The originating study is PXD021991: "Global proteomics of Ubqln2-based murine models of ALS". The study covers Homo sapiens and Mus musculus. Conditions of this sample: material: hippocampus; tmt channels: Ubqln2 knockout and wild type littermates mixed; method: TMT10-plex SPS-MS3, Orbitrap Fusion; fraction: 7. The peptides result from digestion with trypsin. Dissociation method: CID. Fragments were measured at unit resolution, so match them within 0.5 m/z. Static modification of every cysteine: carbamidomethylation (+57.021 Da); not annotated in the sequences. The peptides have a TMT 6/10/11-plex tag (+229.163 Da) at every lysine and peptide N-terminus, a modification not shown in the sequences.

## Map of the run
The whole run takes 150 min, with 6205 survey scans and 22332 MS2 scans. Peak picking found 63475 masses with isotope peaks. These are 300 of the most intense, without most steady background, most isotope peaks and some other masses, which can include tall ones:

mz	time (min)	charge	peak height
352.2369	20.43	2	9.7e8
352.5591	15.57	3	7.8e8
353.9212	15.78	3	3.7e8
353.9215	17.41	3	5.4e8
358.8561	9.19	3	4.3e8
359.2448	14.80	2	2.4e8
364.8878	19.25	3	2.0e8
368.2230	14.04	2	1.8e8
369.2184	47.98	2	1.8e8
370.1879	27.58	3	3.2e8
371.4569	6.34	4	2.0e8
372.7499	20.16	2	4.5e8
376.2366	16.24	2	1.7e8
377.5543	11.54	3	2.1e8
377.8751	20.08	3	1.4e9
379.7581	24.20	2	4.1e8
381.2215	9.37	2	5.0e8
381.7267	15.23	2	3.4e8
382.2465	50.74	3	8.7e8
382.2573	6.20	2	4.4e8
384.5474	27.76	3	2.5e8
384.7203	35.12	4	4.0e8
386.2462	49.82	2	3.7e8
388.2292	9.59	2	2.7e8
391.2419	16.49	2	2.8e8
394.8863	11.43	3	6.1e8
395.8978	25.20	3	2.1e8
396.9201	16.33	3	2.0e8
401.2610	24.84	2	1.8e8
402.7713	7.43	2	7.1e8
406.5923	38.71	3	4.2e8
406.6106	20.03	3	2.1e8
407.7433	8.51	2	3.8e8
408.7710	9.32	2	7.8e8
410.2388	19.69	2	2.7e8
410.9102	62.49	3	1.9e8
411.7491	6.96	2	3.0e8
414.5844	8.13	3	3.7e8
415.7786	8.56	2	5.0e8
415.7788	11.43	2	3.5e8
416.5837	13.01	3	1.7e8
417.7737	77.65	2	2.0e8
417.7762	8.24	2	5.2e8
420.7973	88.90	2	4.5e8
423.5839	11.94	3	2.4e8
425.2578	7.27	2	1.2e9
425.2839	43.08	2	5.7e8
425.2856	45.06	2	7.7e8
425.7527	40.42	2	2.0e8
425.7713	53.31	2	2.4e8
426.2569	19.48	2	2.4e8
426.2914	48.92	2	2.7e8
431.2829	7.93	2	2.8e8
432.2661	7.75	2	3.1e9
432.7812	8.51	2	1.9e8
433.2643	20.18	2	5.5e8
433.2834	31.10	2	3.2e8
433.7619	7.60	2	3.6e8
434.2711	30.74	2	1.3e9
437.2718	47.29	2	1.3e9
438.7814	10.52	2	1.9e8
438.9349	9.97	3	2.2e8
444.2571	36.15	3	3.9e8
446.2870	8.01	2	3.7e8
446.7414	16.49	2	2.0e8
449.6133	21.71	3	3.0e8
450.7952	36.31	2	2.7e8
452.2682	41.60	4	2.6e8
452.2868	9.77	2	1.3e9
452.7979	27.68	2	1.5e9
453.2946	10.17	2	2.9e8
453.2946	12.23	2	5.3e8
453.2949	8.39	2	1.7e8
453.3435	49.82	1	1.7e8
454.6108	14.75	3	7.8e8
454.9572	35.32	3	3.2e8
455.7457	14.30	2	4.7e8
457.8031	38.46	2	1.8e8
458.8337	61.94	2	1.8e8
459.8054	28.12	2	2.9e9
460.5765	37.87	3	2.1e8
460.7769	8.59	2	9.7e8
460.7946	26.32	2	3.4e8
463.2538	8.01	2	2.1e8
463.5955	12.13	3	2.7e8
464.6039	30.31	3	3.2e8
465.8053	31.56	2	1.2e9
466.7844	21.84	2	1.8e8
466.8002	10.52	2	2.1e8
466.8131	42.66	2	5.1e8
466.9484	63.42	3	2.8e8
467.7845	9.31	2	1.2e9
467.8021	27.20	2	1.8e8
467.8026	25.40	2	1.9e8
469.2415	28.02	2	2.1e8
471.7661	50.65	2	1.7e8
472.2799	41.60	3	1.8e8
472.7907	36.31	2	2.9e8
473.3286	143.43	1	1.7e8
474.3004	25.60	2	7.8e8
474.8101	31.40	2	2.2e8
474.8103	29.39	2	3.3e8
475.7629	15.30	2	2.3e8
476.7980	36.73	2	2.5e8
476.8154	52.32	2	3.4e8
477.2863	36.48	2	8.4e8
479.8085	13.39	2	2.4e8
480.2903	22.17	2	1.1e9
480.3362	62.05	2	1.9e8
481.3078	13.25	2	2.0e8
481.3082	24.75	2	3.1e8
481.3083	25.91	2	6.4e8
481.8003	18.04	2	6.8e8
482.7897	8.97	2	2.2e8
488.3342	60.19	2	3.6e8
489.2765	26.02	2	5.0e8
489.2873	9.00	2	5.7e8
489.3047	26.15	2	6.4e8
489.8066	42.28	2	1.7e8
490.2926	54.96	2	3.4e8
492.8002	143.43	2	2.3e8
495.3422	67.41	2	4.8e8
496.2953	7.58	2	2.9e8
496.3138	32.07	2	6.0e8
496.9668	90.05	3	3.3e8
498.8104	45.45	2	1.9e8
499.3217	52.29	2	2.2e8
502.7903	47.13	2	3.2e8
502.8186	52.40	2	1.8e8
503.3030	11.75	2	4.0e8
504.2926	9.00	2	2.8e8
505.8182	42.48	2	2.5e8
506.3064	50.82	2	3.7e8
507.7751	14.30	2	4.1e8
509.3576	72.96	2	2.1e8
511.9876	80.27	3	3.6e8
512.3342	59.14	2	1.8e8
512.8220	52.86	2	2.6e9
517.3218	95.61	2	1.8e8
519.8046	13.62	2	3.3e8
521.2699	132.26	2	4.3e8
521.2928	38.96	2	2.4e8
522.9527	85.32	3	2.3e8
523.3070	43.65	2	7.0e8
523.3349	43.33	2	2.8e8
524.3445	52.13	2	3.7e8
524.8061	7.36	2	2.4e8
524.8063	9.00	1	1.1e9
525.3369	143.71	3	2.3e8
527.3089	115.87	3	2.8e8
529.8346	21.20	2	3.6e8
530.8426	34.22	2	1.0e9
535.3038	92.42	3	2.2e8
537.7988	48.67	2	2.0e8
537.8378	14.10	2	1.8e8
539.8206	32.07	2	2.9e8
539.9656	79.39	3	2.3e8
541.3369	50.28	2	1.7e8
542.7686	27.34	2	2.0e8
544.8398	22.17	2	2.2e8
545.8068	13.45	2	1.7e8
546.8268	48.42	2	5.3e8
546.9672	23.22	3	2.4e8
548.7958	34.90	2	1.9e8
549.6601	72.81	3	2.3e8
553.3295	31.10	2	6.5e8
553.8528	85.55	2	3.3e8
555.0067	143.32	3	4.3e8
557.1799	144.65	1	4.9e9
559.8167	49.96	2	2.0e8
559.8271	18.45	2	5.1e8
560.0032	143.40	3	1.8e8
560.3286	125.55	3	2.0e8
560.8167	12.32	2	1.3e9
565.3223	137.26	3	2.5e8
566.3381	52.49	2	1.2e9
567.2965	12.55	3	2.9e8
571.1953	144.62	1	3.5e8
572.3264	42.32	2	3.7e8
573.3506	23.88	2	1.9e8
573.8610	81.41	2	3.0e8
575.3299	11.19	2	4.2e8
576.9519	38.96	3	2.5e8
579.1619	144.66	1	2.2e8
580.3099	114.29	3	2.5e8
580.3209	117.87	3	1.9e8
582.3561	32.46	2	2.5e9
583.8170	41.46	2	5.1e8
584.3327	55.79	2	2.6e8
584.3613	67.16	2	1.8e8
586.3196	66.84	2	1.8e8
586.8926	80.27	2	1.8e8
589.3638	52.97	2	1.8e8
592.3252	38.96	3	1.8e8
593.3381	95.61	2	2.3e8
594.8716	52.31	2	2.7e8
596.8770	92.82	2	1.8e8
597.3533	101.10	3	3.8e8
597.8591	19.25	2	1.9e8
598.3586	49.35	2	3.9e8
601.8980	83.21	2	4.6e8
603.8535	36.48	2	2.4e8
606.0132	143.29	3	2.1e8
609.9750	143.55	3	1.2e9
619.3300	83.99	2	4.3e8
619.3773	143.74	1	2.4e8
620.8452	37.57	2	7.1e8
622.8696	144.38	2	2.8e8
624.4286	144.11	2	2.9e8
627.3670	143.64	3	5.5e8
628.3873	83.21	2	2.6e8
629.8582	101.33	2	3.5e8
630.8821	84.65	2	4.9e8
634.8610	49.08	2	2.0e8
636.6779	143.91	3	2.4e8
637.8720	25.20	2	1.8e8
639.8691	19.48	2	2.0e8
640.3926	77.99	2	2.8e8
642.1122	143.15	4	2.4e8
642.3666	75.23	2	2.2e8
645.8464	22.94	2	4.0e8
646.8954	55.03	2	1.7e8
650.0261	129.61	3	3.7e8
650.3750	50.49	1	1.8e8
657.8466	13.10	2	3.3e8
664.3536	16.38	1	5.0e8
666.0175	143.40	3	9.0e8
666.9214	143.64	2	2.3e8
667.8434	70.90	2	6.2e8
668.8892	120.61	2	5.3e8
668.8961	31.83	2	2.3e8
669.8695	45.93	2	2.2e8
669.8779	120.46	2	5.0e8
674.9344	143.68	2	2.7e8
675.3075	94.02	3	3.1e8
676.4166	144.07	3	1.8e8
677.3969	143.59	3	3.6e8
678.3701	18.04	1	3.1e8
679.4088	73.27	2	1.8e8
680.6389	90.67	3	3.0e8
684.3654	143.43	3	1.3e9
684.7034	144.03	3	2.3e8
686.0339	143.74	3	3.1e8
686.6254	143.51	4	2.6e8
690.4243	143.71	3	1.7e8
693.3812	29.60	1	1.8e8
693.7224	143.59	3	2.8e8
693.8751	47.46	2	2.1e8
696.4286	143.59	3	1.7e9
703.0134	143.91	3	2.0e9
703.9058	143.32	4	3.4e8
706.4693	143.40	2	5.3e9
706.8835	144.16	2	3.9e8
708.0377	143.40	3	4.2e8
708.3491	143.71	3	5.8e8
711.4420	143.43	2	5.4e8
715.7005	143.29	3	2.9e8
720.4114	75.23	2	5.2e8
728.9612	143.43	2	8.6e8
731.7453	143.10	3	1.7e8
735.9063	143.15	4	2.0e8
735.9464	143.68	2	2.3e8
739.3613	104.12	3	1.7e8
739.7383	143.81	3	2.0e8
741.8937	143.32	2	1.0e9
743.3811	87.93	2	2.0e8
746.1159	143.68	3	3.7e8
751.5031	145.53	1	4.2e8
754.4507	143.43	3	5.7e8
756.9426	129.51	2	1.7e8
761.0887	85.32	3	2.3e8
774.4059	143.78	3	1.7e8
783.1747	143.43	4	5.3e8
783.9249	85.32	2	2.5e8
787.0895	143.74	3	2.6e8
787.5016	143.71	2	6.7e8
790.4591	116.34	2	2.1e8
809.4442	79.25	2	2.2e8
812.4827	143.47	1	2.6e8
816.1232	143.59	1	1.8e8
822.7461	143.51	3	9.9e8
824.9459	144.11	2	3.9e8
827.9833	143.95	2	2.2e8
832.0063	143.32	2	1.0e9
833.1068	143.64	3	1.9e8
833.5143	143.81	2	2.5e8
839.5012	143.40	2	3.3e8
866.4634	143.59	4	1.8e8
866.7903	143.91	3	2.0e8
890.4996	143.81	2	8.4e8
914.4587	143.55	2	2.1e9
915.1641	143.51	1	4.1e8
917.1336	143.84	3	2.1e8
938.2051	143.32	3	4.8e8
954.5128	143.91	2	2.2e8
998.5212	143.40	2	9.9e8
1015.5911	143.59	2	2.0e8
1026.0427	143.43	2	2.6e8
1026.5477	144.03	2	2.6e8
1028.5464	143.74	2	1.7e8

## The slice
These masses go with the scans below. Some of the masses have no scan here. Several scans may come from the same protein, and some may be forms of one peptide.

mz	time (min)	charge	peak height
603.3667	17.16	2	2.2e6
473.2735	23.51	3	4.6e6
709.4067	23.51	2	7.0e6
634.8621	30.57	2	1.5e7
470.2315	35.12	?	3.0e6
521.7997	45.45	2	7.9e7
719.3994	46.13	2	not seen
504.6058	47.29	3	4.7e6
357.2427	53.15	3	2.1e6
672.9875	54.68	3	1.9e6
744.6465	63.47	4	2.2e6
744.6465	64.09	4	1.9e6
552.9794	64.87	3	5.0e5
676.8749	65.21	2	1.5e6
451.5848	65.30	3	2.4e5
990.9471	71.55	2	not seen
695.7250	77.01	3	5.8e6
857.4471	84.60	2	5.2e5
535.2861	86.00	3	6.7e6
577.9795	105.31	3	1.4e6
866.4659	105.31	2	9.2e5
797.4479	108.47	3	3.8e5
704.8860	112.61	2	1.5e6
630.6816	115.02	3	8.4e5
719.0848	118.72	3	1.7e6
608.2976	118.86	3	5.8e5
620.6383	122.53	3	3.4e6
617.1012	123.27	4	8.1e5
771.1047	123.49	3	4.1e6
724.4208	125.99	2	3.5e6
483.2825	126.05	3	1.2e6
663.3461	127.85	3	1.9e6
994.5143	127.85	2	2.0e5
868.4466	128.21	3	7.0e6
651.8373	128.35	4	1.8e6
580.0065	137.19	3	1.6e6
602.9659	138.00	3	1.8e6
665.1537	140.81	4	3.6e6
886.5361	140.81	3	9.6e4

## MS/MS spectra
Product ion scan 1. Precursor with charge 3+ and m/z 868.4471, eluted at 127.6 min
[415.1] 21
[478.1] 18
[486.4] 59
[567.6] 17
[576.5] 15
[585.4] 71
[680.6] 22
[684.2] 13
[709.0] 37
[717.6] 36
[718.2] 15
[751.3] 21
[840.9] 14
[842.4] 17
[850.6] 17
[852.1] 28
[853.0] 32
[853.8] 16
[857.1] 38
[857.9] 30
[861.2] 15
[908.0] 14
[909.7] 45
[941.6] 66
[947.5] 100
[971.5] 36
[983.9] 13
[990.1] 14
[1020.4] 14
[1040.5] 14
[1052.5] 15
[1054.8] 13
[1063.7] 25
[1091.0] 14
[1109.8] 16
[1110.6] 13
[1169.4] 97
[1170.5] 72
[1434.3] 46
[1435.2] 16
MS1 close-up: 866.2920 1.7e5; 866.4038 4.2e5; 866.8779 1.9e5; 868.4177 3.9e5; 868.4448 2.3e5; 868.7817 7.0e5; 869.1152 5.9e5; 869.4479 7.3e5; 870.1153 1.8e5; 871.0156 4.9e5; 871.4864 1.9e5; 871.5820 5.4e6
Fragment assignments:
b2 415.1
y4 478.1
y8^2 486.4
y10^2 585.4
b14-H2O^2 709.0
b14^2 717.6
b6 751.3
y8 971.5
b20^2 1063.7
y10 1169.4
y10 13C 1170.5
Top candidate: GQPPAATGPGADGQPTPPWITMAR
Confidence in the match: 90%
Protein: Capping protein inhibiting regulator of actin like (Cracdl, E9Q3M9)

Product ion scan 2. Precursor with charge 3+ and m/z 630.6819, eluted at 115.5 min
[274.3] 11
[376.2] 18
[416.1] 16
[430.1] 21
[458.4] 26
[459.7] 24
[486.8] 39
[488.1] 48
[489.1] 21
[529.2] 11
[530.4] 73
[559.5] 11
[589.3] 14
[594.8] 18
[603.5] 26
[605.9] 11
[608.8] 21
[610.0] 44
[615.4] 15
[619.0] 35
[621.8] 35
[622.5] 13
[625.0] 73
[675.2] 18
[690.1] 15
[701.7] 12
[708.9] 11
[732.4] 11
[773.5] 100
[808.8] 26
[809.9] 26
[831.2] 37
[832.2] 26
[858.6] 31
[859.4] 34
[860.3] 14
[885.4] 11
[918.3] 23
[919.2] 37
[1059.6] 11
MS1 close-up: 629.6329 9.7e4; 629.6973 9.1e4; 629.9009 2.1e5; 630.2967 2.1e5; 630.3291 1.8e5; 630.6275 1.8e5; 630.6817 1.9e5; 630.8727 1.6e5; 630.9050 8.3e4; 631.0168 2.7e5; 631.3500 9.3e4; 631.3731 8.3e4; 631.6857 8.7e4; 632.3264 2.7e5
Fragment assignments:
y2 274.3
y7^2 416.1
b2 458.4
y8^2 459.7
b8^2 486.8
b9^2 530.4
y5-NH3 589.3
precursor-H2O^3 625.0
b14^2 808.8
y7 831.2
b15^2 858.6
b7 859.4
b7 13C 860.3
y8 918.3
b9 1059.6
Top candidate: EVGSSGLLSPQFQGVR
Confidence in the match: 90%
Protein: Protein KHNYN (Khnyn, Q80U38)

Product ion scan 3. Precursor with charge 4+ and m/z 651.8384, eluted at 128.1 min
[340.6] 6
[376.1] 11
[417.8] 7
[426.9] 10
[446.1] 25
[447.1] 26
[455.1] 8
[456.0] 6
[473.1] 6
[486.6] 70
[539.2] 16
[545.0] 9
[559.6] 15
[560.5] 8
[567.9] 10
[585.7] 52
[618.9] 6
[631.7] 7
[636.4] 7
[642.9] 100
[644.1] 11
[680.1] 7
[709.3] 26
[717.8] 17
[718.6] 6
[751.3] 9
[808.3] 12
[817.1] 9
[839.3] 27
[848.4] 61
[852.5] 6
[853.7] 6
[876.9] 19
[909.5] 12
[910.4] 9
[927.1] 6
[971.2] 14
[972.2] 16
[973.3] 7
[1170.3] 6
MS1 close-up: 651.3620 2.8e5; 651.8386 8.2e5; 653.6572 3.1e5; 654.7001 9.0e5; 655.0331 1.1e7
Fragment assignments:
b6^2 376.1
b7^2 426.9
y8^2 486.6
b11^2 567.9
y10^2 585.7
b5 680.1
b14^2 717.8
b6 751.3
b16^2 817.1
y16-NH3^2 or y16-H2O^2 839.3
y16^2 848.4
b7 852.5
y17^2 876.9
b8 909.5
y18^2 927.1
y8 971.2
Top candidate: GQPPAATGPGADGQPTPPWITMAR with an M+1 precursor
Confidence in the match: 90%
Protein: Capping protein inhibiting regulator of actin like (Cracdl, E9Q3M9)

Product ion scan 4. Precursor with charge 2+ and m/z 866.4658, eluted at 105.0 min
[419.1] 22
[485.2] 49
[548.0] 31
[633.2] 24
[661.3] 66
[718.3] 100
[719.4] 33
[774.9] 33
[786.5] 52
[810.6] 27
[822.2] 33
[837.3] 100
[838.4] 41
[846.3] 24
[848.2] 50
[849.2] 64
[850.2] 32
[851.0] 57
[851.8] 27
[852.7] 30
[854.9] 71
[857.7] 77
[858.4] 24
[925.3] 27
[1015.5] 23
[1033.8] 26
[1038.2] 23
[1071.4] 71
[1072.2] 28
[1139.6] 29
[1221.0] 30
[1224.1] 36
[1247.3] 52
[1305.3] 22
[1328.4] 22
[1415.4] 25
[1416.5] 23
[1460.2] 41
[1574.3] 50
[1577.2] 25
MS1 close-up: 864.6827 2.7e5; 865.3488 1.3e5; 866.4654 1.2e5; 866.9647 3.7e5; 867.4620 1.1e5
Fragment assignments:
y4 485.2
b4 548.0
a5 633.2
b5 661.3
b6 718.3
b6 13C 719.4
precursor-H2O^2 857.7
precursor-NH3^2 858.4
y10 1071.4
y10 13C 1072.2
b11 1247.3
y13 1328.4
y14 1415.4
y14 13C 1416.5
Top candidate: SSSGLGFPVGEVNPR
Confidence in the match: 90%
Protein: Dendrin (Ddn, Q80TS7)

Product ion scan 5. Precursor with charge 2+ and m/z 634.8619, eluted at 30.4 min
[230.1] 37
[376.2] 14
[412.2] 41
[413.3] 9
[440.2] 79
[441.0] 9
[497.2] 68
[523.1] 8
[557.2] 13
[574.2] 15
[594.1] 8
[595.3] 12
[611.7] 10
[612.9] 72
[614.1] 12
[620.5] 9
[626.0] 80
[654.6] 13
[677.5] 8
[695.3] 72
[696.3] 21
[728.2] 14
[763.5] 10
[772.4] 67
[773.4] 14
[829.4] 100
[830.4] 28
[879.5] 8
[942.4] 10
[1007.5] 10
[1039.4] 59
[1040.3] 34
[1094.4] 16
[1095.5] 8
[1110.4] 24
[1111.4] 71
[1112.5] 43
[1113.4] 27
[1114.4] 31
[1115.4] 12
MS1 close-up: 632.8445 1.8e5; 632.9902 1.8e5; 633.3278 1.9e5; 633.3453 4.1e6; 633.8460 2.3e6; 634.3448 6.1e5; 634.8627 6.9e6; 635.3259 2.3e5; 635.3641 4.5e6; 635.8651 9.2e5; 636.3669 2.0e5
Fragment assignments:
a2 412.2
b2 440.2
b2 13C 441.0
b3 497.2
y5-NH3 557.2
y5 574.2
precursor-H2O^2 626.0
b5 695.3
b5 13C 696.3
y7 772.4
y7 13C 773.4
y8 829.4
y8 13C 830.4
b7 879.5
y9 942.4
b8 1007.5
b9 1094.4
b9 13C 1095.5
Top candidate: PLGPTPSQSR
Confidence in the match: 99%
Protein: Solute carrier family 12 member 2 (Slc12a2, P55012)

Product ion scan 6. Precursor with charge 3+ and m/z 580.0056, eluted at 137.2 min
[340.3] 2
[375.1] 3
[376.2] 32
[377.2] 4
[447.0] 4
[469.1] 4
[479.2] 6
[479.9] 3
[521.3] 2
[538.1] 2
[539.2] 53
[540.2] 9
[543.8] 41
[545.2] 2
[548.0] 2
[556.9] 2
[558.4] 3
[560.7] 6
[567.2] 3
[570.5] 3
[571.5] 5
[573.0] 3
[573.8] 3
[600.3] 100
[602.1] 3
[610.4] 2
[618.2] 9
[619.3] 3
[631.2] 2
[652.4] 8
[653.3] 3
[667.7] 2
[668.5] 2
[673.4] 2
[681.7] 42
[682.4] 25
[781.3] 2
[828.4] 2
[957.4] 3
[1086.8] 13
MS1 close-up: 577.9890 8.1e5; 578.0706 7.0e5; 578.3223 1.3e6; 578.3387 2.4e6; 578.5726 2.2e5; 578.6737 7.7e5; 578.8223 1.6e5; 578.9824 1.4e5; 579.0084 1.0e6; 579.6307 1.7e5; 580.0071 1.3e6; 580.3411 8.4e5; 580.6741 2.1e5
Fragment assignments:
y1 376.2
y1 13C 377.2
b7^2 479.2
y2 539.2
y2 13C 540.2
b8^2 543.8
y7^2 560.7
b9^2 600.3
b4 618.2
b4 13C 619.3
y3 652.4
y3 13C 653.3
b10^2 681.7
y4 781.3
b6 828.4
b7 957.4
b8 1086.8
Top candidate: SSITPLEELYK
Confidence in the match: 99%
Protein: Rab GDP dissociation inhibitor alpha (Gdi1, P50396)

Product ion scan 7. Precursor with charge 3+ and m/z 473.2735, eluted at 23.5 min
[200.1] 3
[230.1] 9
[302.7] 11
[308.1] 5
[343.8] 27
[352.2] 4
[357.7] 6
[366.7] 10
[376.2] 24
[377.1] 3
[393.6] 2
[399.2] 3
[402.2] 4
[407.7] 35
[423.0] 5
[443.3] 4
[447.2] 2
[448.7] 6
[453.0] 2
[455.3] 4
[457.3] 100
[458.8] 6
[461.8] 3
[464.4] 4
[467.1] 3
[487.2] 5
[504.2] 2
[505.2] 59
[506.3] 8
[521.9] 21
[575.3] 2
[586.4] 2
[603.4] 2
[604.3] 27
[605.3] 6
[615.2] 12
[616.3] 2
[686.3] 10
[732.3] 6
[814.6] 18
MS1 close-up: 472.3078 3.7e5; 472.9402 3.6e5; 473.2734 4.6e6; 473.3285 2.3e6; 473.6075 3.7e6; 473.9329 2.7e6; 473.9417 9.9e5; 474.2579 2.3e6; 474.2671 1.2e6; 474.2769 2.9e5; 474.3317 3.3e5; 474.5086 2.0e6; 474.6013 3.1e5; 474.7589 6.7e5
Fragment assignments:
y3^2 302.7
b4^2 343.8
y4^2 366.7
y1 376.2
y1 13C 377.1
y5^2 402.2
b5^2 407.7
b6^2 457.3
y2 505.2
y2 13C 506.3
b7^2 or y7-NH3^2 521.9
y3 604.3
y3 13C 605.3
b3 615.2
b3 13C 616.3
b4 686.3
y4 732.3
Top candidate: EQQAQVEK
Confidence in the match: 99%
Protein: Splicing factor 3B subunit 2 (Sf3b2, Q3UJB0)

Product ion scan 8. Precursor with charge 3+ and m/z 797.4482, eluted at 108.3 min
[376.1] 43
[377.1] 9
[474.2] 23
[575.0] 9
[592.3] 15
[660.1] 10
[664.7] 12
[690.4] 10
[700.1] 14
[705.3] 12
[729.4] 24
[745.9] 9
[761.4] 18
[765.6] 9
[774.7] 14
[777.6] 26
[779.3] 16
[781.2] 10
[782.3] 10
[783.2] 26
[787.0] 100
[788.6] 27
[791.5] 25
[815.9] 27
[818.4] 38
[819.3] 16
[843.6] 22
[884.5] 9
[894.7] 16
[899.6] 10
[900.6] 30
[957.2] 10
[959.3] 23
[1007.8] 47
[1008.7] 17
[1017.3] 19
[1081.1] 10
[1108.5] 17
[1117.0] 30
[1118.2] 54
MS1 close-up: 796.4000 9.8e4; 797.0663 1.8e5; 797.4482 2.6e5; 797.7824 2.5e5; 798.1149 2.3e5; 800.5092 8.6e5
Fragment assignments:
y1 376.1
y1 13C 377.1
y3 592.3
b4 660.1
b8^2 664.7
y4 705.3
b9^2 729.4
b5 761.4
b10^2 787.0
precursor-H2O^3 791.5
y10^2 815.9
y5 818.4
y5 13C 819.3
b11^2 843.6
y12^2 894.7
y13^2 959.3
b14^2 1007.8
Top candidate: EDEGTPIKEDIITDK
Confidence in the match: 99%
Protein: Sodium channel protein type 2 subunit alpha (Scn2a, B1AWN6)

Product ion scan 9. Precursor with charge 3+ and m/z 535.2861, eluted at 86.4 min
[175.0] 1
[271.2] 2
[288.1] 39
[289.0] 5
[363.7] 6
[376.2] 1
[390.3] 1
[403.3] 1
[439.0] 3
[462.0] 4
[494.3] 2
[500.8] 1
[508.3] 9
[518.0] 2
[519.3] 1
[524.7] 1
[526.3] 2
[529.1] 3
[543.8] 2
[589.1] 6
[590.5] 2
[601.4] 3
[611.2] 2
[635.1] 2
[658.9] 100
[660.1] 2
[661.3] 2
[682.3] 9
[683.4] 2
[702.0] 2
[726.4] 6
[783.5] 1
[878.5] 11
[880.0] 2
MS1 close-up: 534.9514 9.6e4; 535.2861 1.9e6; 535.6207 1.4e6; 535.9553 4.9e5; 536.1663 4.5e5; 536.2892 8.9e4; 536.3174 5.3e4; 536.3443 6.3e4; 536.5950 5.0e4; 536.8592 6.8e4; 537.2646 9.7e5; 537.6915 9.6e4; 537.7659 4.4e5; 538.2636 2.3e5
Fragment assignments:
y2-NH3 271.2
y2 288.1
y6^2 363.7
y8^2 462.0
b7^2 508.3
y4 518.0
b8^2 543.8
y5 589.1
b9^2 601.4
b3 611.2
b10^2 658.9
b4 682.3
b4 13C 683.4
y6 726.4
b6 878.5
Top candidate: AFYAPVHADDLR
Confidence in the match: 99%
Protein: Solute carrier family 12 member 2 (Slc12a2, P55012)

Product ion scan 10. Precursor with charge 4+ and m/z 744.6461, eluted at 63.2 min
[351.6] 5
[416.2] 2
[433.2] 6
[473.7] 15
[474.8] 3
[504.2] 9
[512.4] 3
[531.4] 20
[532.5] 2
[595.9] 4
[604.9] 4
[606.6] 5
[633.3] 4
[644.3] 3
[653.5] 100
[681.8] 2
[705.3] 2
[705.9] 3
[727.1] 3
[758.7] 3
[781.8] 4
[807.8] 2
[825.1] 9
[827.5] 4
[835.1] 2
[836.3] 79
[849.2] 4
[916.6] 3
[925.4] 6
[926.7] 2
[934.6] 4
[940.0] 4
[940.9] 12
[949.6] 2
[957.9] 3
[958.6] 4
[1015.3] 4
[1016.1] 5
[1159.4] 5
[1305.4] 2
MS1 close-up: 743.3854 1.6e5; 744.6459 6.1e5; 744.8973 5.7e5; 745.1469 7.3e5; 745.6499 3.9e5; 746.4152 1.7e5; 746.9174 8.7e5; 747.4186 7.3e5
Fragment assignments:
y2 433.2
b4^2 473.7
y3 504.2
b5^2 531.4
y4 633.3
b7^2 653.5
b8^2 681.8
b16^3 825.1
y12^2 836.3
y9 1159.4
b7 1305.4
Top candidate: KDEDDEN[Deamidated]GPKPNSDLEAGK
Confidence in the match: 95%
Protein: Sodium channel protein type 2 subunit alpha (Scn2a, B1AWN6)

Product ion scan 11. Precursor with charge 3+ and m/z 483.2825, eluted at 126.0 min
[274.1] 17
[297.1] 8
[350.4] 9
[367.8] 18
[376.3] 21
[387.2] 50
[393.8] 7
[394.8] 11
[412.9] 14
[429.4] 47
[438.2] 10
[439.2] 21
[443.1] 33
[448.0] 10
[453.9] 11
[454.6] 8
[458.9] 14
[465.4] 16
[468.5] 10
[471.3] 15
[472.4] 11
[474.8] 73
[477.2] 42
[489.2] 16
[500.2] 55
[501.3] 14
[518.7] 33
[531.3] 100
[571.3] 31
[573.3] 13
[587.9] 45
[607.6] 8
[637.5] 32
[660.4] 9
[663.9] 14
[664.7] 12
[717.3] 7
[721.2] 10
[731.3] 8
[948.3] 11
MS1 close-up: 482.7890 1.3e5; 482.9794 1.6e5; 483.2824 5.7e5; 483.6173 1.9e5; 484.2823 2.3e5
Fragment assignments:
y2 274.1
y3 387.2
y7^2 394.8
y8^2 438.2
b6^2 439.2
b7^2 474.8
precursor-H2O^3 477.2
y4 500.2
y4 13C 501.3
b8^2 531.3
y5 571.3
b3 573.3
b9^2 587.9
b10^2 637.5
b4 660.4
b5 717.3
y6 731.3
b7 948.3
Top candidate: MVLSGCAIIVR
Confidence in the match: 99%
Protein: Staphylococcal nuclease domain-containing protein 1 (Snd1, Q78PY7)

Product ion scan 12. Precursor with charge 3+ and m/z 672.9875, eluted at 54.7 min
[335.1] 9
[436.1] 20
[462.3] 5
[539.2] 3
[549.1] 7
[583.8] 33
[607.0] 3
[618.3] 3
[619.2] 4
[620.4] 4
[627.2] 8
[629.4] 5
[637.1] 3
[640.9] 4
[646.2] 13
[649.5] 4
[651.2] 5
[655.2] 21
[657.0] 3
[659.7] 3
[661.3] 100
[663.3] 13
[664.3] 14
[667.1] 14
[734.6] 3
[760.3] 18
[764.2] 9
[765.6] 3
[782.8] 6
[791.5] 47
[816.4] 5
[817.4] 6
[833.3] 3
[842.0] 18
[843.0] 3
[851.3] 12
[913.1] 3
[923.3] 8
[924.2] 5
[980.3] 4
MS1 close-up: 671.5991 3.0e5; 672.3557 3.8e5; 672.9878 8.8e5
Fragment assignments:
y2 335.1
y3 436.1
y4 549.1
b8^2 583.8
b9-H2O^2 618.3
b9^2 627.2
y10^2 629.4
y5-NH3 646.2
b4 661.3
y5 663.3
precursor-H2O^3 667.1
b5 760.3
y6 764.2
b12^2 791.5
b13^2 or y14-H2O^2 842.0
y7 851.3
b6 923.3
b6 13C 924.2
y8 980.3
Top candidate: SQTDVYNESTNLTCR
Confidence in the match: 99%
Protein: Spastin (Spast, Q9QYY8)

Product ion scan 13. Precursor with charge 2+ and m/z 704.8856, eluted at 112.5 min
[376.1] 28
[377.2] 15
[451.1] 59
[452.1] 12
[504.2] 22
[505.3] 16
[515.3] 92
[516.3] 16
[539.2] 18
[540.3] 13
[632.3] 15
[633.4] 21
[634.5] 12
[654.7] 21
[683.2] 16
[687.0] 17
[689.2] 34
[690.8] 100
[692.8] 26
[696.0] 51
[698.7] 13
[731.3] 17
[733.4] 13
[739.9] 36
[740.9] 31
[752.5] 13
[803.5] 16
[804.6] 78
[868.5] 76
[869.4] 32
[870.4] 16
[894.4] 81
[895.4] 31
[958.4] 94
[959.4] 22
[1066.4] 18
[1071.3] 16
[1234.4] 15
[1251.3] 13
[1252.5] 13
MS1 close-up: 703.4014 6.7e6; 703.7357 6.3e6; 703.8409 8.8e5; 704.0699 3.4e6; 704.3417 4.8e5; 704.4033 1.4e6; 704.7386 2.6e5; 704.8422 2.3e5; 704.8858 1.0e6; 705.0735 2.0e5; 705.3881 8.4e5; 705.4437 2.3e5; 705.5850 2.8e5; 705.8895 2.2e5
Fragment assignments:
y3 451.1
y3 13C 452.1
b3 515.3
b3 13C 516.3
precursor-H2O^2 696.0
y7 894.4
y7 13C 895.4
b7 958.4
b7 13C 959.4
y9 1066.4
b8 1071.3
b9 1234.4
Top candidate: LGDSLQDLYR
Confidence in the match: 99%
Protein: Connector enhancer of kinase suppressor of ras 2 (Cnksr2, Q80YA9)

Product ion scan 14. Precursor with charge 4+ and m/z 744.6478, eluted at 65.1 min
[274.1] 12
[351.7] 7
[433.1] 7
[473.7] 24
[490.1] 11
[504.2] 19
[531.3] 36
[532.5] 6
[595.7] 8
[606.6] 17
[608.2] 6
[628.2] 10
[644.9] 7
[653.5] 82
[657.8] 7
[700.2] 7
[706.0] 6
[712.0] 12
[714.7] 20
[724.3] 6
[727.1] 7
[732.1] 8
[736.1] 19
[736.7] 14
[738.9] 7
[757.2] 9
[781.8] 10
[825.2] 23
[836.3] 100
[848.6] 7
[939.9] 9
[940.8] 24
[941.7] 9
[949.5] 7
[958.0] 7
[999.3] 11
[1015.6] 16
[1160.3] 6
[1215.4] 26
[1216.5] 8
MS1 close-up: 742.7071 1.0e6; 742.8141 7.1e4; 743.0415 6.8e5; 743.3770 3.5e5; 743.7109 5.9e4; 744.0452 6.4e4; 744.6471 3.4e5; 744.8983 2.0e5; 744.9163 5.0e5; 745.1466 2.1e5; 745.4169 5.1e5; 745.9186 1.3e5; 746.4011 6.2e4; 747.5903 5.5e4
Fragment assignments:
b2^2 351.7
y2 433.1
b4^2 473.7
y3 504.2
b5^2 531.3
b10^3 606.6
b7^2 653.5
b15^3 781.8
b16^3 825.2
y12^2 836.3
b17^3 848.6
y15^2 1015.6
Top candidate: KDEDDEN[Deamidated]GPKPNSDLEAGK
Confidence in the match: 25%
Other candidates: KDEDDENGPKPN[Deamidated]SDLEAGK (25%); something unlisted (50%)
Too few site-determining ions to place the modification firmly.
Protein: Sodium channel protein type 2 subunit alpha (Scn2a, B1AWN6), if the peptide is right

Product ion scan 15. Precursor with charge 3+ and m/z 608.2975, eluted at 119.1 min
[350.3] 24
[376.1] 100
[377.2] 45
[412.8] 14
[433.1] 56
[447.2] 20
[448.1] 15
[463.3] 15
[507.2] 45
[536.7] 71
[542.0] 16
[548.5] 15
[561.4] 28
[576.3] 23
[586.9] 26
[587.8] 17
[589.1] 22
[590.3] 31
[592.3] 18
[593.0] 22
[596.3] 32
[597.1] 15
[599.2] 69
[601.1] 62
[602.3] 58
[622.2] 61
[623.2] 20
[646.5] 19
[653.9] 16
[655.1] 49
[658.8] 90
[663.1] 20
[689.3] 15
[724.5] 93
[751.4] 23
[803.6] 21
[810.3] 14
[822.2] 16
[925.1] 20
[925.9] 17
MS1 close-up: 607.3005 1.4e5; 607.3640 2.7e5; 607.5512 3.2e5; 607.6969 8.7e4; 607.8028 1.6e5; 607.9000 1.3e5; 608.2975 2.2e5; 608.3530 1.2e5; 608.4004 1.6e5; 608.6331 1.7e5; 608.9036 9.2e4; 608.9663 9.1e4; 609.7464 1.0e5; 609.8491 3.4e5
Fragment assignments:
y1 376.1
b7^2 463.3
y2 507.2
b8^2 536.7
b4 592.3
b9^2 601.1
y3 622.2
y3 13C 623.2
b10^2 658.8
b5 663.1
b11^2 724.5
y4 751.4
b6 810.3
b7 925.1
Top candidate: M[Oxidation]AGSAFDFEN[Deamidated]MK
Confidence in the match: 99%
Protein: Rab GDP dissociation inhibitor alpha (Gdi1, P50396)

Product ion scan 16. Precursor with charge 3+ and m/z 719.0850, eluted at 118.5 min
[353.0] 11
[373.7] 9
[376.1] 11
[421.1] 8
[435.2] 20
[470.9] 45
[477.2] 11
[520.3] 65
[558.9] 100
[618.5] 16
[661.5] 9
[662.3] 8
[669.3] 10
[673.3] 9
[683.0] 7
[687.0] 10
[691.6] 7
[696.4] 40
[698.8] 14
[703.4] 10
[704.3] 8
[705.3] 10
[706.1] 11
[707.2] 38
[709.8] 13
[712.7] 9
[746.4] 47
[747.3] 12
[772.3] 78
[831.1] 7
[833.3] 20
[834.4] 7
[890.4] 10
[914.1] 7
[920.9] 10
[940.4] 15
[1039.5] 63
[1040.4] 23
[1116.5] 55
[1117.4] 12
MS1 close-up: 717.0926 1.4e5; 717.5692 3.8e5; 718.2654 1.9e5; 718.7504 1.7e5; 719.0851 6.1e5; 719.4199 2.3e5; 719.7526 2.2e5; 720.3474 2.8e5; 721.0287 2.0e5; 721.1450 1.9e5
Fragment assignments:
y5^2 373.7
y1 376.1
b6^2 435.2
b7^2 470.9
y2 477.2
b8^2 520.3
y9^2 558.9
b10^2 618.5
b11^2 662.3
b4 673.3
b12-H2O^2 696.4
b12^2 705.3
y5 746.4
y5 13C 747.3
b15-H2O^2 831.1
y6 833.3
y6 13C 834.4
b16^2 890.4
b7 940.4
b8 1039.5
b8 13C 1040.4
y9 1116.5
y9 13C 1117.4
Top candidate: DTLNPVAVPVSSPTATK
Confidence in the match: 99%
Protein: La-related protein 4 (Larp4, Q8BWW4)

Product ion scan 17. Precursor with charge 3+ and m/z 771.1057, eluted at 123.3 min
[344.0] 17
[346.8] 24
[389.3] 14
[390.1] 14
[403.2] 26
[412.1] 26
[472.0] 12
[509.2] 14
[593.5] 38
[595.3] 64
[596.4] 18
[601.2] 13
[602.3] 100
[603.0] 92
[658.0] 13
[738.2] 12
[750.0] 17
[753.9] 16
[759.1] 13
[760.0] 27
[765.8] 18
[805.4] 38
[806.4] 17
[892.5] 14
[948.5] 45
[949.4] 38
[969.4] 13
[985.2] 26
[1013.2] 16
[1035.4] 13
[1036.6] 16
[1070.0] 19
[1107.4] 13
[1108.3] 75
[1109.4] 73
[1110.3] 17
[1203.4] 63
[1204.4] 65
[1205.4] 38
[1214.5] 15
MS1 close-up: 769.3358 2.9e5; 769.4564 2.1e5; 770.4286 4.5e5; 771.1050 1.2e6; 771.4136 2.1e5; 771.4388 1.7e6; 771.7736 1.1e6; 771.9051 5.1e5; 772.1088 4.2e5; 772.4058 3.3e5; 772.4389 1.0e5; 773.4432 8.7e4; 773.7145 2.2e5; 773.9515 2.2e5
Fragment assignments:
b1 344.0
b4 595.3
b4 13C 596.4
y5 601.2
y11^2 602.3
y6 738.2
y14^2 753.9
b6 805.4
b6 13C 806.4
b7 892.5
y8 948.5
y9 1035.4
b9 1108.3
y11 1203.4
Top candidate: NPPGPISSEPASPLHTIVIR
Confidence in the match: 99%
Protein: SLIT-ROBO Rho GTPase-activating protein 3 (Srgap3, Q812A2)

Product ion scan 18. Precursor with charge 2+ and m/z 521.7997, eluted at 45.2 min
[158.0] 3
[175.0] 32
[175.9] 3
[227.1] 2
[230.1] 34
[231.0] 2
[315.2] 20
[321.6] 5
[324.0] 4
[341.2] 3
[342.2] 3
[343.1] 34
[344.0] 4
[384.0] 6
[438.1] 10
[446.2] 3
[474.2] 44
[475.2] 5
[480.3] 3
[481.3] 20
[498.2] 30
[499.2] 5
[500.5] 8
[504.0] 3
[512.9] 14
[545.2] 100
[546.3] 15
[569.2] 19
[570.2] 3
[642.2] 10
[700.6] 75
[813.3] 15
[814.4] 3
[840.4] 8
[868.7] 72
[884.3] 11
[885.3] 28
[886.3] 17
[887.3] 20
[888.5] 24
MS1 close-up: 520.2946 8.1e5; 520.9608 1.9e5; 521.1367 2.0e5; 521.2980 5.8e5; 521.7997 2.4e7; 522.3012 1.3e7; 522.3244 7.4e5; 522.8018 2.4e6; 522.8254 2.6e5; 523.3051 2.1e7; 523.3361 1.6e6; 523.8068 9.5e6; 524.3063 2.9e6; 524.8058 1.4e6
Fragment assignments:
y1-NH3 158.0
y1 175.0
a1 315.2
b1 343.1
y3-NH3 384.0
a2 446.2
b2 474.2
b2 13C 475.2
y4 498.2
y4 13C 499.2
precursor-H2O^2 512.9
b3 545.2
b3 13C 546.3
y5 569.2
y5 13C 570.2
b4 642.2
a6 840.4
Top candidate: IMAPPER
Confidence in the match: 95%
Protein: Capping protein inhibiting regulator of actin like (Cracdl, E9Q3M9)

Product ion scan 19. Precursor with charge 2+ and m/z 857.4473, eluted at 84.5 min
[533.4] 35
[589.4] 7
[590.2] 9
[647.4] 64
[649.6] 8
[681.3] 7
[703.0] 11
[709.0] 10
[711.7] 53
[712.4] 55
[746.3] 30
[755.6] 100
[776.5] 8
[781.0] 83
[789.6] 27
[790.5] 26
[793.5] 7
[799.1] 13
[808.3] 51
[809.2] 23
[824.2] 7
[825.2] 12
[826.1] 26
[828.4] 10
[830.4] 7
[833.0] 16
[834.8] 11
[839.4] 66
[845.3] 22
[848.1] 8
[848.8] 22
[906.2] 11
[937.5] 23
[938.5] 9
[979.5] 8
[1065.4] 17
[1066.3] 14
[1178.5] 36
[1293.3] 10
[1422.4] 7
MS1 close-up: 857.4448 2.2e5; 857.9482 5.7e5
Fragment assignments:
b7^2 533.4
b9^2 647.4
a4 681.3
b10^2 711.7
b11^2 755.6
b12^2 799.1
b5 808.3
b5 13C 809.2
precursor-H2O^2 848.1
y8 906.2
b6 937.5
b6 13C 938.5
b7 1065.4
b7 13C 1066.3
b8 1178.5
b10 1422.4
Top candidate: HTQLVEQLDESSV
Confidence in the match: 99%
Protein: Semaphorin-4G (Sema4g, Q9WUH7)

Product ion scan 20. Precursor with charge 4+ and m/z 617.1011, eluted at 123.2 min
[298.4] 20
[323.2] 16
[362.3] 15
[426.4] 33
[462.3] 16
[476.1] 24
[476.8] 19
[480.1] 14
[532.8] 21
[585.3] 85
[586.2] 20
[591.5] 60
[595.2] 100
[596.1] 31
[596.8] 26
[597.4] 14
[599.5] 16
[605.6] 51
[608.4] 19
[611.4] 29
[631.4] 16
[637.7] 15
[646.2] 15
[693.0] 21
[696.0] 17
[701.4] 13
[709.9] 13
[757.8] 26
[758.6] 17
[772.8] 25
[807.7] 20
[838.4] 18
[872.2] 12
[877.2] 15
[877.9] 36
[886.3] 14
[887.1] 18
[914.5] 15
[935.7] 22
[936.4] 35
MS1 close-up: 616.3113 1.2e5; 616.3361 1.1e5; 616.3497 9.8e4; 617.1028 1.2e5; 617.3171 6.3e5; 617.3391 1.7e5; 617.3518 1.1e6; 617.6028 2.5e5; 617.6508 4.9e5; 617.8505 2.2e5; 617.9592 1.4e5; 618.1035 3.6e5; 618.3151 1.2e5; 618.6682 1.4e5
Fragment assignments:
y5^2 298.4
b5^2 362.3
b8^2 or y14-H2O^3 532.8
b14^3 591.5
y5 595.2
y5 13C 596.1
b9^2 596.8
b4 608.4
y11^2 or b10-H2O^2 637.7
b10^2 646.2
y12^2 701.4
y13^2 757.8
y14^2 807.7
y15^2 872.2
b14^2 886.3
b15^2 936.4
Top candidate: IHAGDEVIQVNHQTVPLIPR
Confidence in the match: 99%
Protein: a variant or close relative of Connector enhancer of kinase suppressor of ras 2 (Cnksr2, Q80YA9)

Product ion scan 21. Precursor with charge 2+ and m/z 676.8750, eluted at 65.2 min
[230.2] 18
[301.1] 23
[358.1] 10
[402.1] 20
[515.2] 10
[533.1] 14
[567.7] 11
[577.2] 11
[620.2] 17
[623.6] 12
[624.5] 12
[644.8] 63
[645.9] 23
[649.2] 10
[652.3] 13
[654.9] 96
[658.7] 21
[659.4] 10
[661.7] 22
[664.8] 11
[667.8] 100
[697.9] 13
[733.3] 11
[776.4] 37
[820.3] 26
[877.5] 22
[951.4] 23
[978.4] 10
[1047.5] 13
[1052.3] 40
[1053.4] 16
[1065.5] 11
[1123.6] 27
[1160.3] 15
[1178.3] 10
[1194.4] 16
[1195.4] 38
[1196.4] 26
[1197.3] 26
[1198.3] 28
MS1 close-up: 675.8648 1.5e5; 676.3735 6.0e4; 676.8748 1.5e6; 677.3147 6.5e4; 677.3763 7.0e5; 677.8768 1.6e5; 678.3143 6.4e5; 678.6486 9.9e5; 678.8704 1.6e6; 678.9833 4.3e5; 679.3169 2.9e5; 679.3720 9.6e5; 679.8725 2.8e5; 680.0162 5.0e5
Fragment assignments:
b1 301.1
y3-NH3 or y7-H2O^2 358.1
b2 402.1
b3-H2O 515.2
b3 533.1
y5 577.2
b4 620.2
a5 649.2
b5-H2O or y6-NH3 659.4
precursor-H2O^2 667.8
y7 733.3
b6 776.4
y8 820.3
b7 877.5
y9 951.4
b8 978.4
b9-H2O 1047.5
y10 1052.3
y10 13C 1053.4
b9 1065.5
Top candidate: ATMSGVTTSLR
Confidence in the match: 99%
Protein: Tubulin beta-3 chain (Tubb3, Q9ERD7) (or a close relative)

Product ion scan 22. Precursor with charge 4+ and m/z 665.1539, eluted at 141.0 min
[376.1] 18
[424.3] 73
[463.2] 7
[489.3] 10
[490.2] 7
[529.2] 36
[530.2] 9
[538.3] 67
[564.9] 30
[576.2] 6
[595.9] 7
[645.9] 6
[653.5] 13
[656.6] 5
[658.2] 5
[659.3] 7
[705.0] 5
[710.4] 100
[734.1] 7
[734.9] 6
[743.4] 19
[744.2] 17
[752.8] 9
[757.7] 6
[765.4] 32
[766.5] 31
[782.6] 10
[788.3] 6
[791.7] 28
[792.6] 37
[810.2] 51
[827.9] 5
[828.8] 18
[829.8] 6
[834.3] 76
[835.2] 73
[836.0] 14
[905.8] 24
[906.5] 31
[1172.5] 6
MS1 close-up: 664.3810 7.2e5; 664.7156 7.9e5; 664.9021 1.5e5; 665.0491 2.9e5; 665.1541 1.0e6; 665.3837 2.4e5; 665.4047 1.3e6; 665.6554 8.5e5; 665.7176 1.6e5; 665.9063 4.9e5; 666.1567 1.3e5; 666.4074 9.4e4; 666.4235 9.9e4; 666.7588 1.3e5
Fragment assignments:
y1 376.1
y3^2 424.3
b3 529.2
b3 13C 530.2
y5^2 538.3
b6^2 564.9
y6^2 595.9
y12^3 710.4
a5 or y13-NH3^3 743.4
y9^2 765.4
b10^2 791.7
b12^2 906.5
Top candidate: ALDEIKPLEDLDNKK
Confidence in the match: 99%
Protein: Sodium channel protein type 2 subunit alpha (Scn2a, B1AWN6) (or a close relative)

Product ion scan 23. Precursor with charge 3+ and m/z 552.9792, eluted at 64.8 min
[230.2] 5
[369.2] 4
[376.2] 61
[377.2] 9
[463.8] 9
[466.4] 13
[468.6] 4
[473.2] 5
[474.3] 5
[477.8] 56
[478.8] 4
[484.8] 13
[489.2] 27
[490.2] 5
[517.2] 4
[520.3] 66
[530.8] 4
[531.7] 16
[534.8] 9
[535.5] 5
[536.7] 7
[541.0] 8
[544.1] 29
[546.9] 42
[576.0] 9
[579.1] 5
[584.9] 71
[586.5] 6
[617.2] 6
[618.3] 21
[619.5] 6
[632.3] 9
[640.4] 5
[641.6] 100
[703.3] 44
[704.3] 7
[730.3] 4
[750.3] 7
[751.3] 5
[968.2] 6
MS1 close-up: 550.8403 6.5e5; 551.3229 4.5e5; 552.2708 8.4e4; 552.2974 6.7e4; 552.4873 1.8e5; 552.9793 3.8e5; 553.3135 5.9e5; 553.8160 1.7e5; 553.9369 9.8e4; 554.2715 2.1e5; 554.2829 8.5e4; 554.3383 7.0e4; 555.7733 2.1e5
Fragment assignments:
y1 376.2
y1 13C 377.2
y7^2 477.8
b8^2 484.8
y2 489.2
y2 13C 490.2
b9^2 520.3
precursor-H2O^3 546.9
b10-H2O^2 576.0
b10^2 584.9
y3 618.3
y3 13C 619.5
b11-H2O^2 632.3
b11^2 641.6
b5 703.3
b5 13C 704.3
Top candidate: AEGSEPPAAELK
Confidence in the match: 90%
Protein: Transmembrane protein 237 (Tmem237, Q3V0J1)

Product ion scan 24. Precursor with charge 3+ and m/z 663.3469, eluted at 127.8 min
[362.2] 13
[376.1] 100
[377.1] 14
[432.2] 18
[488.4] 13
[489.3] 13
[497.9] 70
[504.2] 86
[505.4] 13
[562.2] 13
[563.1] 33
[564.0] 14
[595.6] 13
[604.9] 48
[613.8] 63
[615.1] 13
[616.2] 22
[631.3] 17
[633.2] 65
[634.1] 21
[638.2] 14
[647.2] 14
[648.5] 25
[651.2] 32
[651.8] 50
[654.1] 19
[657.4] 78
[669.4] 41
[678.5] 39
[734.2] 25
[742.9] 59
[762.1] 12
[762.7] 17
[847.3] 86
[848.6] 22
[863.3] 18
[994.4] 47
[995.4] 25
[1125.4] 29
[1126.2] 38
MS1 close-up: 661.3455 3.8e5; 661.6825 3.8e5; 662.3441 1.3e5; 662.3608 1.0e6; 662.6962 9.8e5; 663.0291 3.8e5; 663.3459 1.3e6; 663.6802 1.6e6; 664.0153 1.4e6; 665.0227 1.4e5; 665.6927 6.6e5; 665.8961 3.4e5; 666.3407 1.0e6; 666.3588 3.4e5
Fragment assignments:
y1 376.1
y5^2 432.2
y6^2 or b7^2 497.9
y2 504.2
y2 13C 505.4
y7-H2O^2 562.2
b8^2 563.1
b9-H2O^2 604.9
b9^2 613.8
y3-NH3 616.2
y3 633.2
y3 13C 634.1
precursor-H2O^3 657.4
b10-H2O^2 669.4
b10^2 678.5
b5 734.2
b11^2 742.9
b6 847.3
y5 863.3
y6 or b7 994.4
b8 1125.4
Top candidate: FGGQDIFMTEEQK
Confidence in the match: 99%
Protein: Sodium channel protein type 2 subunit alpha (Scn2a, B1AWN6) (or a close relative)

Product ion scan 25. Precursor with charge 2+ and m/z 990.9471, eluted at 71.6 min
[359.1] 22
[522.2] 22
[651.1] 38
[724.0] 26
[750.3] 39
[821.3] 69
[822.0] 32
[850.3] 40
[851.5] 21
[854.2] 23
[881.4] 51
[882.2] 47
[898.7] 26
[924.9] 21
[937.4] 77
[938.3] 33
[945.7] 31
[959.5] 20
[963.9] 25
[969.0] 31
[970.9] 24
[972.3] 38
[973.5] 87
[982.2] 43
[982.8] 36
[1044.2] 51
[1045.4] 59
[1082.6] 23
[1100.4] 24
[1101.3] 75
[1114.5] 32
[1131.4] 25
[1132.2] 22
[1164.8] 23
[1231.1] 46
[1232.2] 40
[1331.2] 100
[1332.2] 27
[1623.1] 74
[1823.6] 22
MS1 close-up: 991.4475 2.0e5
Fragment assignments:
b1 359.1
b2 522.2
b3 651.1
b4 750.3
y7 850.3
b5 881.4
y8 937.4
y8 13C 938.3
precursor-H2O^2 982.2
precursor-NH3^2 982.8
b6 1044.2
y9 1100.4
b7 1131.4
y10 1231.1
y10 13C 1232.2
Top candidate: EYEVMYSPSCETTR
Confidence in the match: 99%
Protein: La-related protein 4 (Larp4, Q8BWW4)

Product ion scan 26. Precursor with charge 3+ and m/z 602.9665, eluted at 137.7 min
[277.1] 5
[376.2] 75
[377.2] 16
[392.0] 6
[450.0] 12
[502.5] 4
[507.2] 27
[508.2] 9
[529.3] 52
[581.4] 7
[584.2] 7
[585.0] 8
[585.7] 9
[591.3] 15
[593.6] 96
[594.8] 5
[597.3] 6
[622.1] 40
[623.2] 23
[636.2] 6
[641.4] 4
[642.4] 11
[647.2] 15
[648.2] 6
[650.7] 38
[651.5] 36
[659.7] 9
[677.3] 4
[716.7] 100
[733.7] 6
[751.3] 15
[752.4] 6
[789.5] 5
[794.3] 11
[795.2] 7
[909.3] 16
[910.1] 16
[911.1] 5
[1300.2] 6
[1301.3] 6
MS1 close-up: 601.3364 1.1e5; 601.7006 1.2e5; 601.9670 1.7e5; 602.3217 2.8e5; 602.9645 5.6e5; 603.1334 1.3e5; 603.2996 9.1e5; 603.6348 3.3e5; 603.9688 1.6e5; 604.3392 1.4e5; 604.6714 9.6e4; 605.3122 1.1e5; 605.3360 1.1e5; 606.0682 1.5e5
Against scan 15, the neutral mass is about 15.99 Da lighter. Shared peaks include scan 15's y1, y2, y3 and y4. Shifted by that mass, divided by the ion's charge: scan 15's b5 to 647.2, b6 to 794.3, b7 to 909.3, b9^2 to 593.6, b10^2 to 650.7.
Fragment assignments:
y1 376.2
y1 13C 377.2
y5^2 450.0
y2 507.2
y2 13C 508.2
b9-H2O^2 584.2
b9^2 593.6
y3 622.1
b5 647.2
b5 13C 648.2
b10^2 650.7
y9^2 659.7
b11^2 716.7
y4 751.3
y4 13C 752.4
b6 794.3
b6 13C 795.2
b7 909.3
Top candidate: MAGSAFDFEN[Deamidated]MK
Confidence in the match: 98%
Protein: Rab GDP dissociation inhibitor alpha (Gdi1, P50396)

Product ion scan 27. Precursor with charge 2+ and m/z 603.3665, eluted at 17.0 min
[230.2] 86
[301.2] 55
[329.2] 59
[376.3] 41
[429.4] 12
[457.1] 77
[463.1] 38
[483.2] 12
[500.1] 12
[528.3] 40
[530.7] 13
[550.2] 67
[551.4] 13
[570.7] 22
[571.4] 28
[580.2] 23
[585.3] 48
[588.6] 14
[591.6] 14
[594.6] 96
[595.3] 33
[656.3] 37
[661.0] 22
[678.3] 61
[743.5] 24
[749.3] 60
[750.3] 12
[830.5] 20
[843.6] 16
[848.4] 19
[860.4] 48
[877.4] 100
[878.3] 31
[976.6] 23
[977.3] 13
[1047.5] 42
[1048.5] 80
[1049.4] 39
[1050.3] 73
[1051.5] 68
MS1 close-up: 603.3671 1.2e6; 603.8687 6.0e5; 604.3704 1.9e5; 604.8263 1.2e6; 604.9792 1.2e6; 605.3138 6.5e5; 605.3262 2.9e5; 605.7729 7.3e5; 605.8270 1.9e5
Fragment assignments:
a1 301.2
b1 329.2
y1 376.3
a2 429.4
b2 457.1
y2 463.1
a3 500.1
b3 528.3
y3 550.2
precursor-H2O^2 594.6
b4 656.3
y4 678.3
b5 743.5
y5 749.3
y5 13C 750.3
b6 830.5
y6 877.4
y6 13C 878.3
Top candidate: VQAQSSK
Confidence in the match: 95%
Protein: AarF domain-containing protein kinase 1 (Adck1, Q9D0L4)

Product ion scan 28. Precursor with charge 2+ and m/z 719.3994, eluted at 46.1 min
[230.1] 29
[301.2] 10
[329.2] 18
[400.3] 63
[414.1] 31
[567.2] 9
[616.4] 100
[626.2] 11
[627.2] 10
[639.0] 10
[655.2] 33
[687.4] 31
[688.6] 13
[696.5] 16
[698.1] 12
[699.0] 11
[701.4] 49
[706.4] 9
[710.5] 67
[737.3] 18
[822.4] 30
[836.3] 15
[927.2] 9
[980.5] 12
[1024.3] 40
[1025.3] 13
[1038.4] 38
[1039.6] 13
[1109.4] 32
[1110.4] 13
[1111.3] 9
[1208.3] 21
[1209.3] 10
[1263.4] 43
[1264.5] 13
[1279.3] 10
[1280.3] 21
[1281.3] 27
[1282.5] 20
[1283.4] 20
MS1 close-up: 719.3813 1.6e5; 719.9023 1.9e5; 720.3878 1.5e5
Fragment assignments:
a1 301.2
b1 329.2
y3 or b2 400.3
b4 616.4
y5 626.2
y6-NH3 706.4
precursor-H2O^2 710.5
y7 822.4
y9 1038.4
y9 13C 1039.6
y10 1109.4
y10 13C 1110.4
b10 1263.4
b10 13C 1264.5
Top candidate: VASEVPPEPQR
Confidence in the match: 98%
Protein: Serine/threonine-protein kinase Nek9 (Nek9, Q8K1R7)

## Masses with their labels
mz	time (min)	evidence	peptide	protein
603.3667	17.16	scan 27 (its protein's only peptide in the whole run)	VQAQSSK	Adck1 (rests on one peptide)
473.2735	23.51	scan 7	EQQAQVEK	Sf3b2
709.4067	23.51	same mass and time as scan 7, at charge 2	EQQAQVEK	Sf3b2
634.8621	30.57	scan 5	PLGPTPSQSR	Slc12a2
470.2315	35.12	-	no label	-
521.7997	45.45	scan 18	IMAPPER	Cracdl
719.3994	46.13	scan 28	VASEVPPEPQR	Nek9
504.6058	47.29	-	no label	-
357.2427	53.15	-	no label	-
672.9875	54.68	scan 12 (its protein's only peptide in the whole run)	SQTDVYNESTNLTCR	Spast (rests on one peptide)
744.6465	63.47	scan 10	KDEDDEN[Deamidated]GPKPNSDLEAGK	Scn2a
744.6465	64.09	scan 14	KDEDDEN[Deamidated]GPKPNSDLEAGK (only a guess)	Scn2a, if the peptide is right
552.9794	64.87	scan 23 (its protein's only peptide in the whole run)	AEGSEPPAAELK	Tmem237 (rests on one peptide)
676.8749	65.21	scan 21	ATMSGVTTSLR	Tubb3 (or a close relative)
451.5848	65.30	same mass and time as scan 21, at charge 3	ATMSGVTTSLR	Tubb3 (or a close relative)
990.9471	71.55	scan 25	EYEVMYSPSCETTR	Larp4
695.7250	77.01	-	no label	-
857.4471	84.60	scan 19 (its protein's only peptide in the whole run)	HTQLVEQLDESSV	Sema4g (rests on one peptide)
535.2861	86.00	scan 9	AFYAPVHADDLR	Slc12a2
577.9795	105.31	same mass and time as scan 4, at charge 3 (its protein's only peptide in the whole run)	SSSGLGFPVGEVNPR	Ddn (rests on one peptide)
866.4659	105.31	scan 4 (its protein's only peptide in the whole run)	SSSGLGFPVGEVNPR	Ddn (rests on one peptide)
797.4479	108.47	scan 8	EDEGTPIKEDIITDK	Scn2a
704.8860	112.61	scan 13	LGDSLQDLYR	Cnksr2
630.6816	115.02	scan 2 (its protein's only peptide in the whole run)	EVGSSGLLSPQFQGVR	Khnyn (rests on one peptide)
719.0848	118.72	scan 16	DTLNPVAVPVSSPTATK	Larp4
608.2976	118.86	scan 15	M[Oxidation]AGSAFDFEN[Deamidated]MK	Gdi1
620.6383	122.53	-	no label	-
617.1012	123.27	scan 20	IHAGDEVIQVNHQTVPLIPR	a variant or close relative of Cnksr2
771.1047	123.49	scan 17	NPPGPISSEPASPLHTIVIR	Srgap3
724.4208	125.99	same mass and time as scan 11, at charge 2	MVLSGCAIIVR	Snd1
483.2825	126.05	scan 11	MVLSGCAIIVR	Snd1
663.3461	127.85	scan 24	FGGQDIFMTEEQK	Scn2a (or a close relative)
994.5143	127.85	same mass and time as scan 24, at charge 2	FGGQDIFMTEEQK	Scn2a (or a close relative)
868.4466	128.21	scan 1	GQPPAATGPGADGQPTPPWITMAR	Cracdl
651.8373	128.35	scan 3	GQPPAATGPGADGQPTPPWITMAR with an M+1 precursor	Cracdl
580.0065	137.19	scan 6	SSITPLEELYK	Gdi1
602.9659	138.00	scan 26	MAGSAFDFEN[Deamidated]MK	Gdi1
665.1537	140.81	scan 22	ALDEIKPLEDLDNKK	Scn2a (or a close relative)
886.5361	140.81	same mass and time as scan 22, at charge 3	ALDEIKPLEDLDNKK	Scn2a (or a close relative)

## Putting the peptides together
- Scans 1, 3 and 18: 2 peptides of Capping protein inhibiting regulator of actin like (Cracdl, E9Q3M9). These scans cover residues 498-504 and 1021-1044 of its 1175 residues.
- Scans 5 and 9: 2 peptides of Solute carrier family 12 member 2 (Slc12a2, P55012). These scans cover residues 68-77 and 846-857 of its 1205 residues.
- Scans 6, 15 and 26: 2 peptides of Rab GDP dissociation inhibitor alpha (Gdi1, P50396). These scans cover residues 44-54 and 424-435 of its 447 residues.
- Scans 8, 10, 22 and 24: 4 peptides of Sodium channel protein type 2 subunit alpha (Scn2a, B1AWN6). These scans cover residues 42-60, 1036-1050, 1484-1496 and 1940-1954 of its 2006 residues. 2 of the peptides could also come from a close relative. Scan 14 may belong here too.
- Scans 13 and 20: 2 peptides of Connector enhancer of kinase suppressor of ras 2 (Cnksr2, Q80YA9) or of its close relatives.
- Scans 16 and 25: 2 peptides of La-related protein 4 (Larp4, Q8BWW4). These scans cover residues 63-76 and 568-584 of its 719 residues.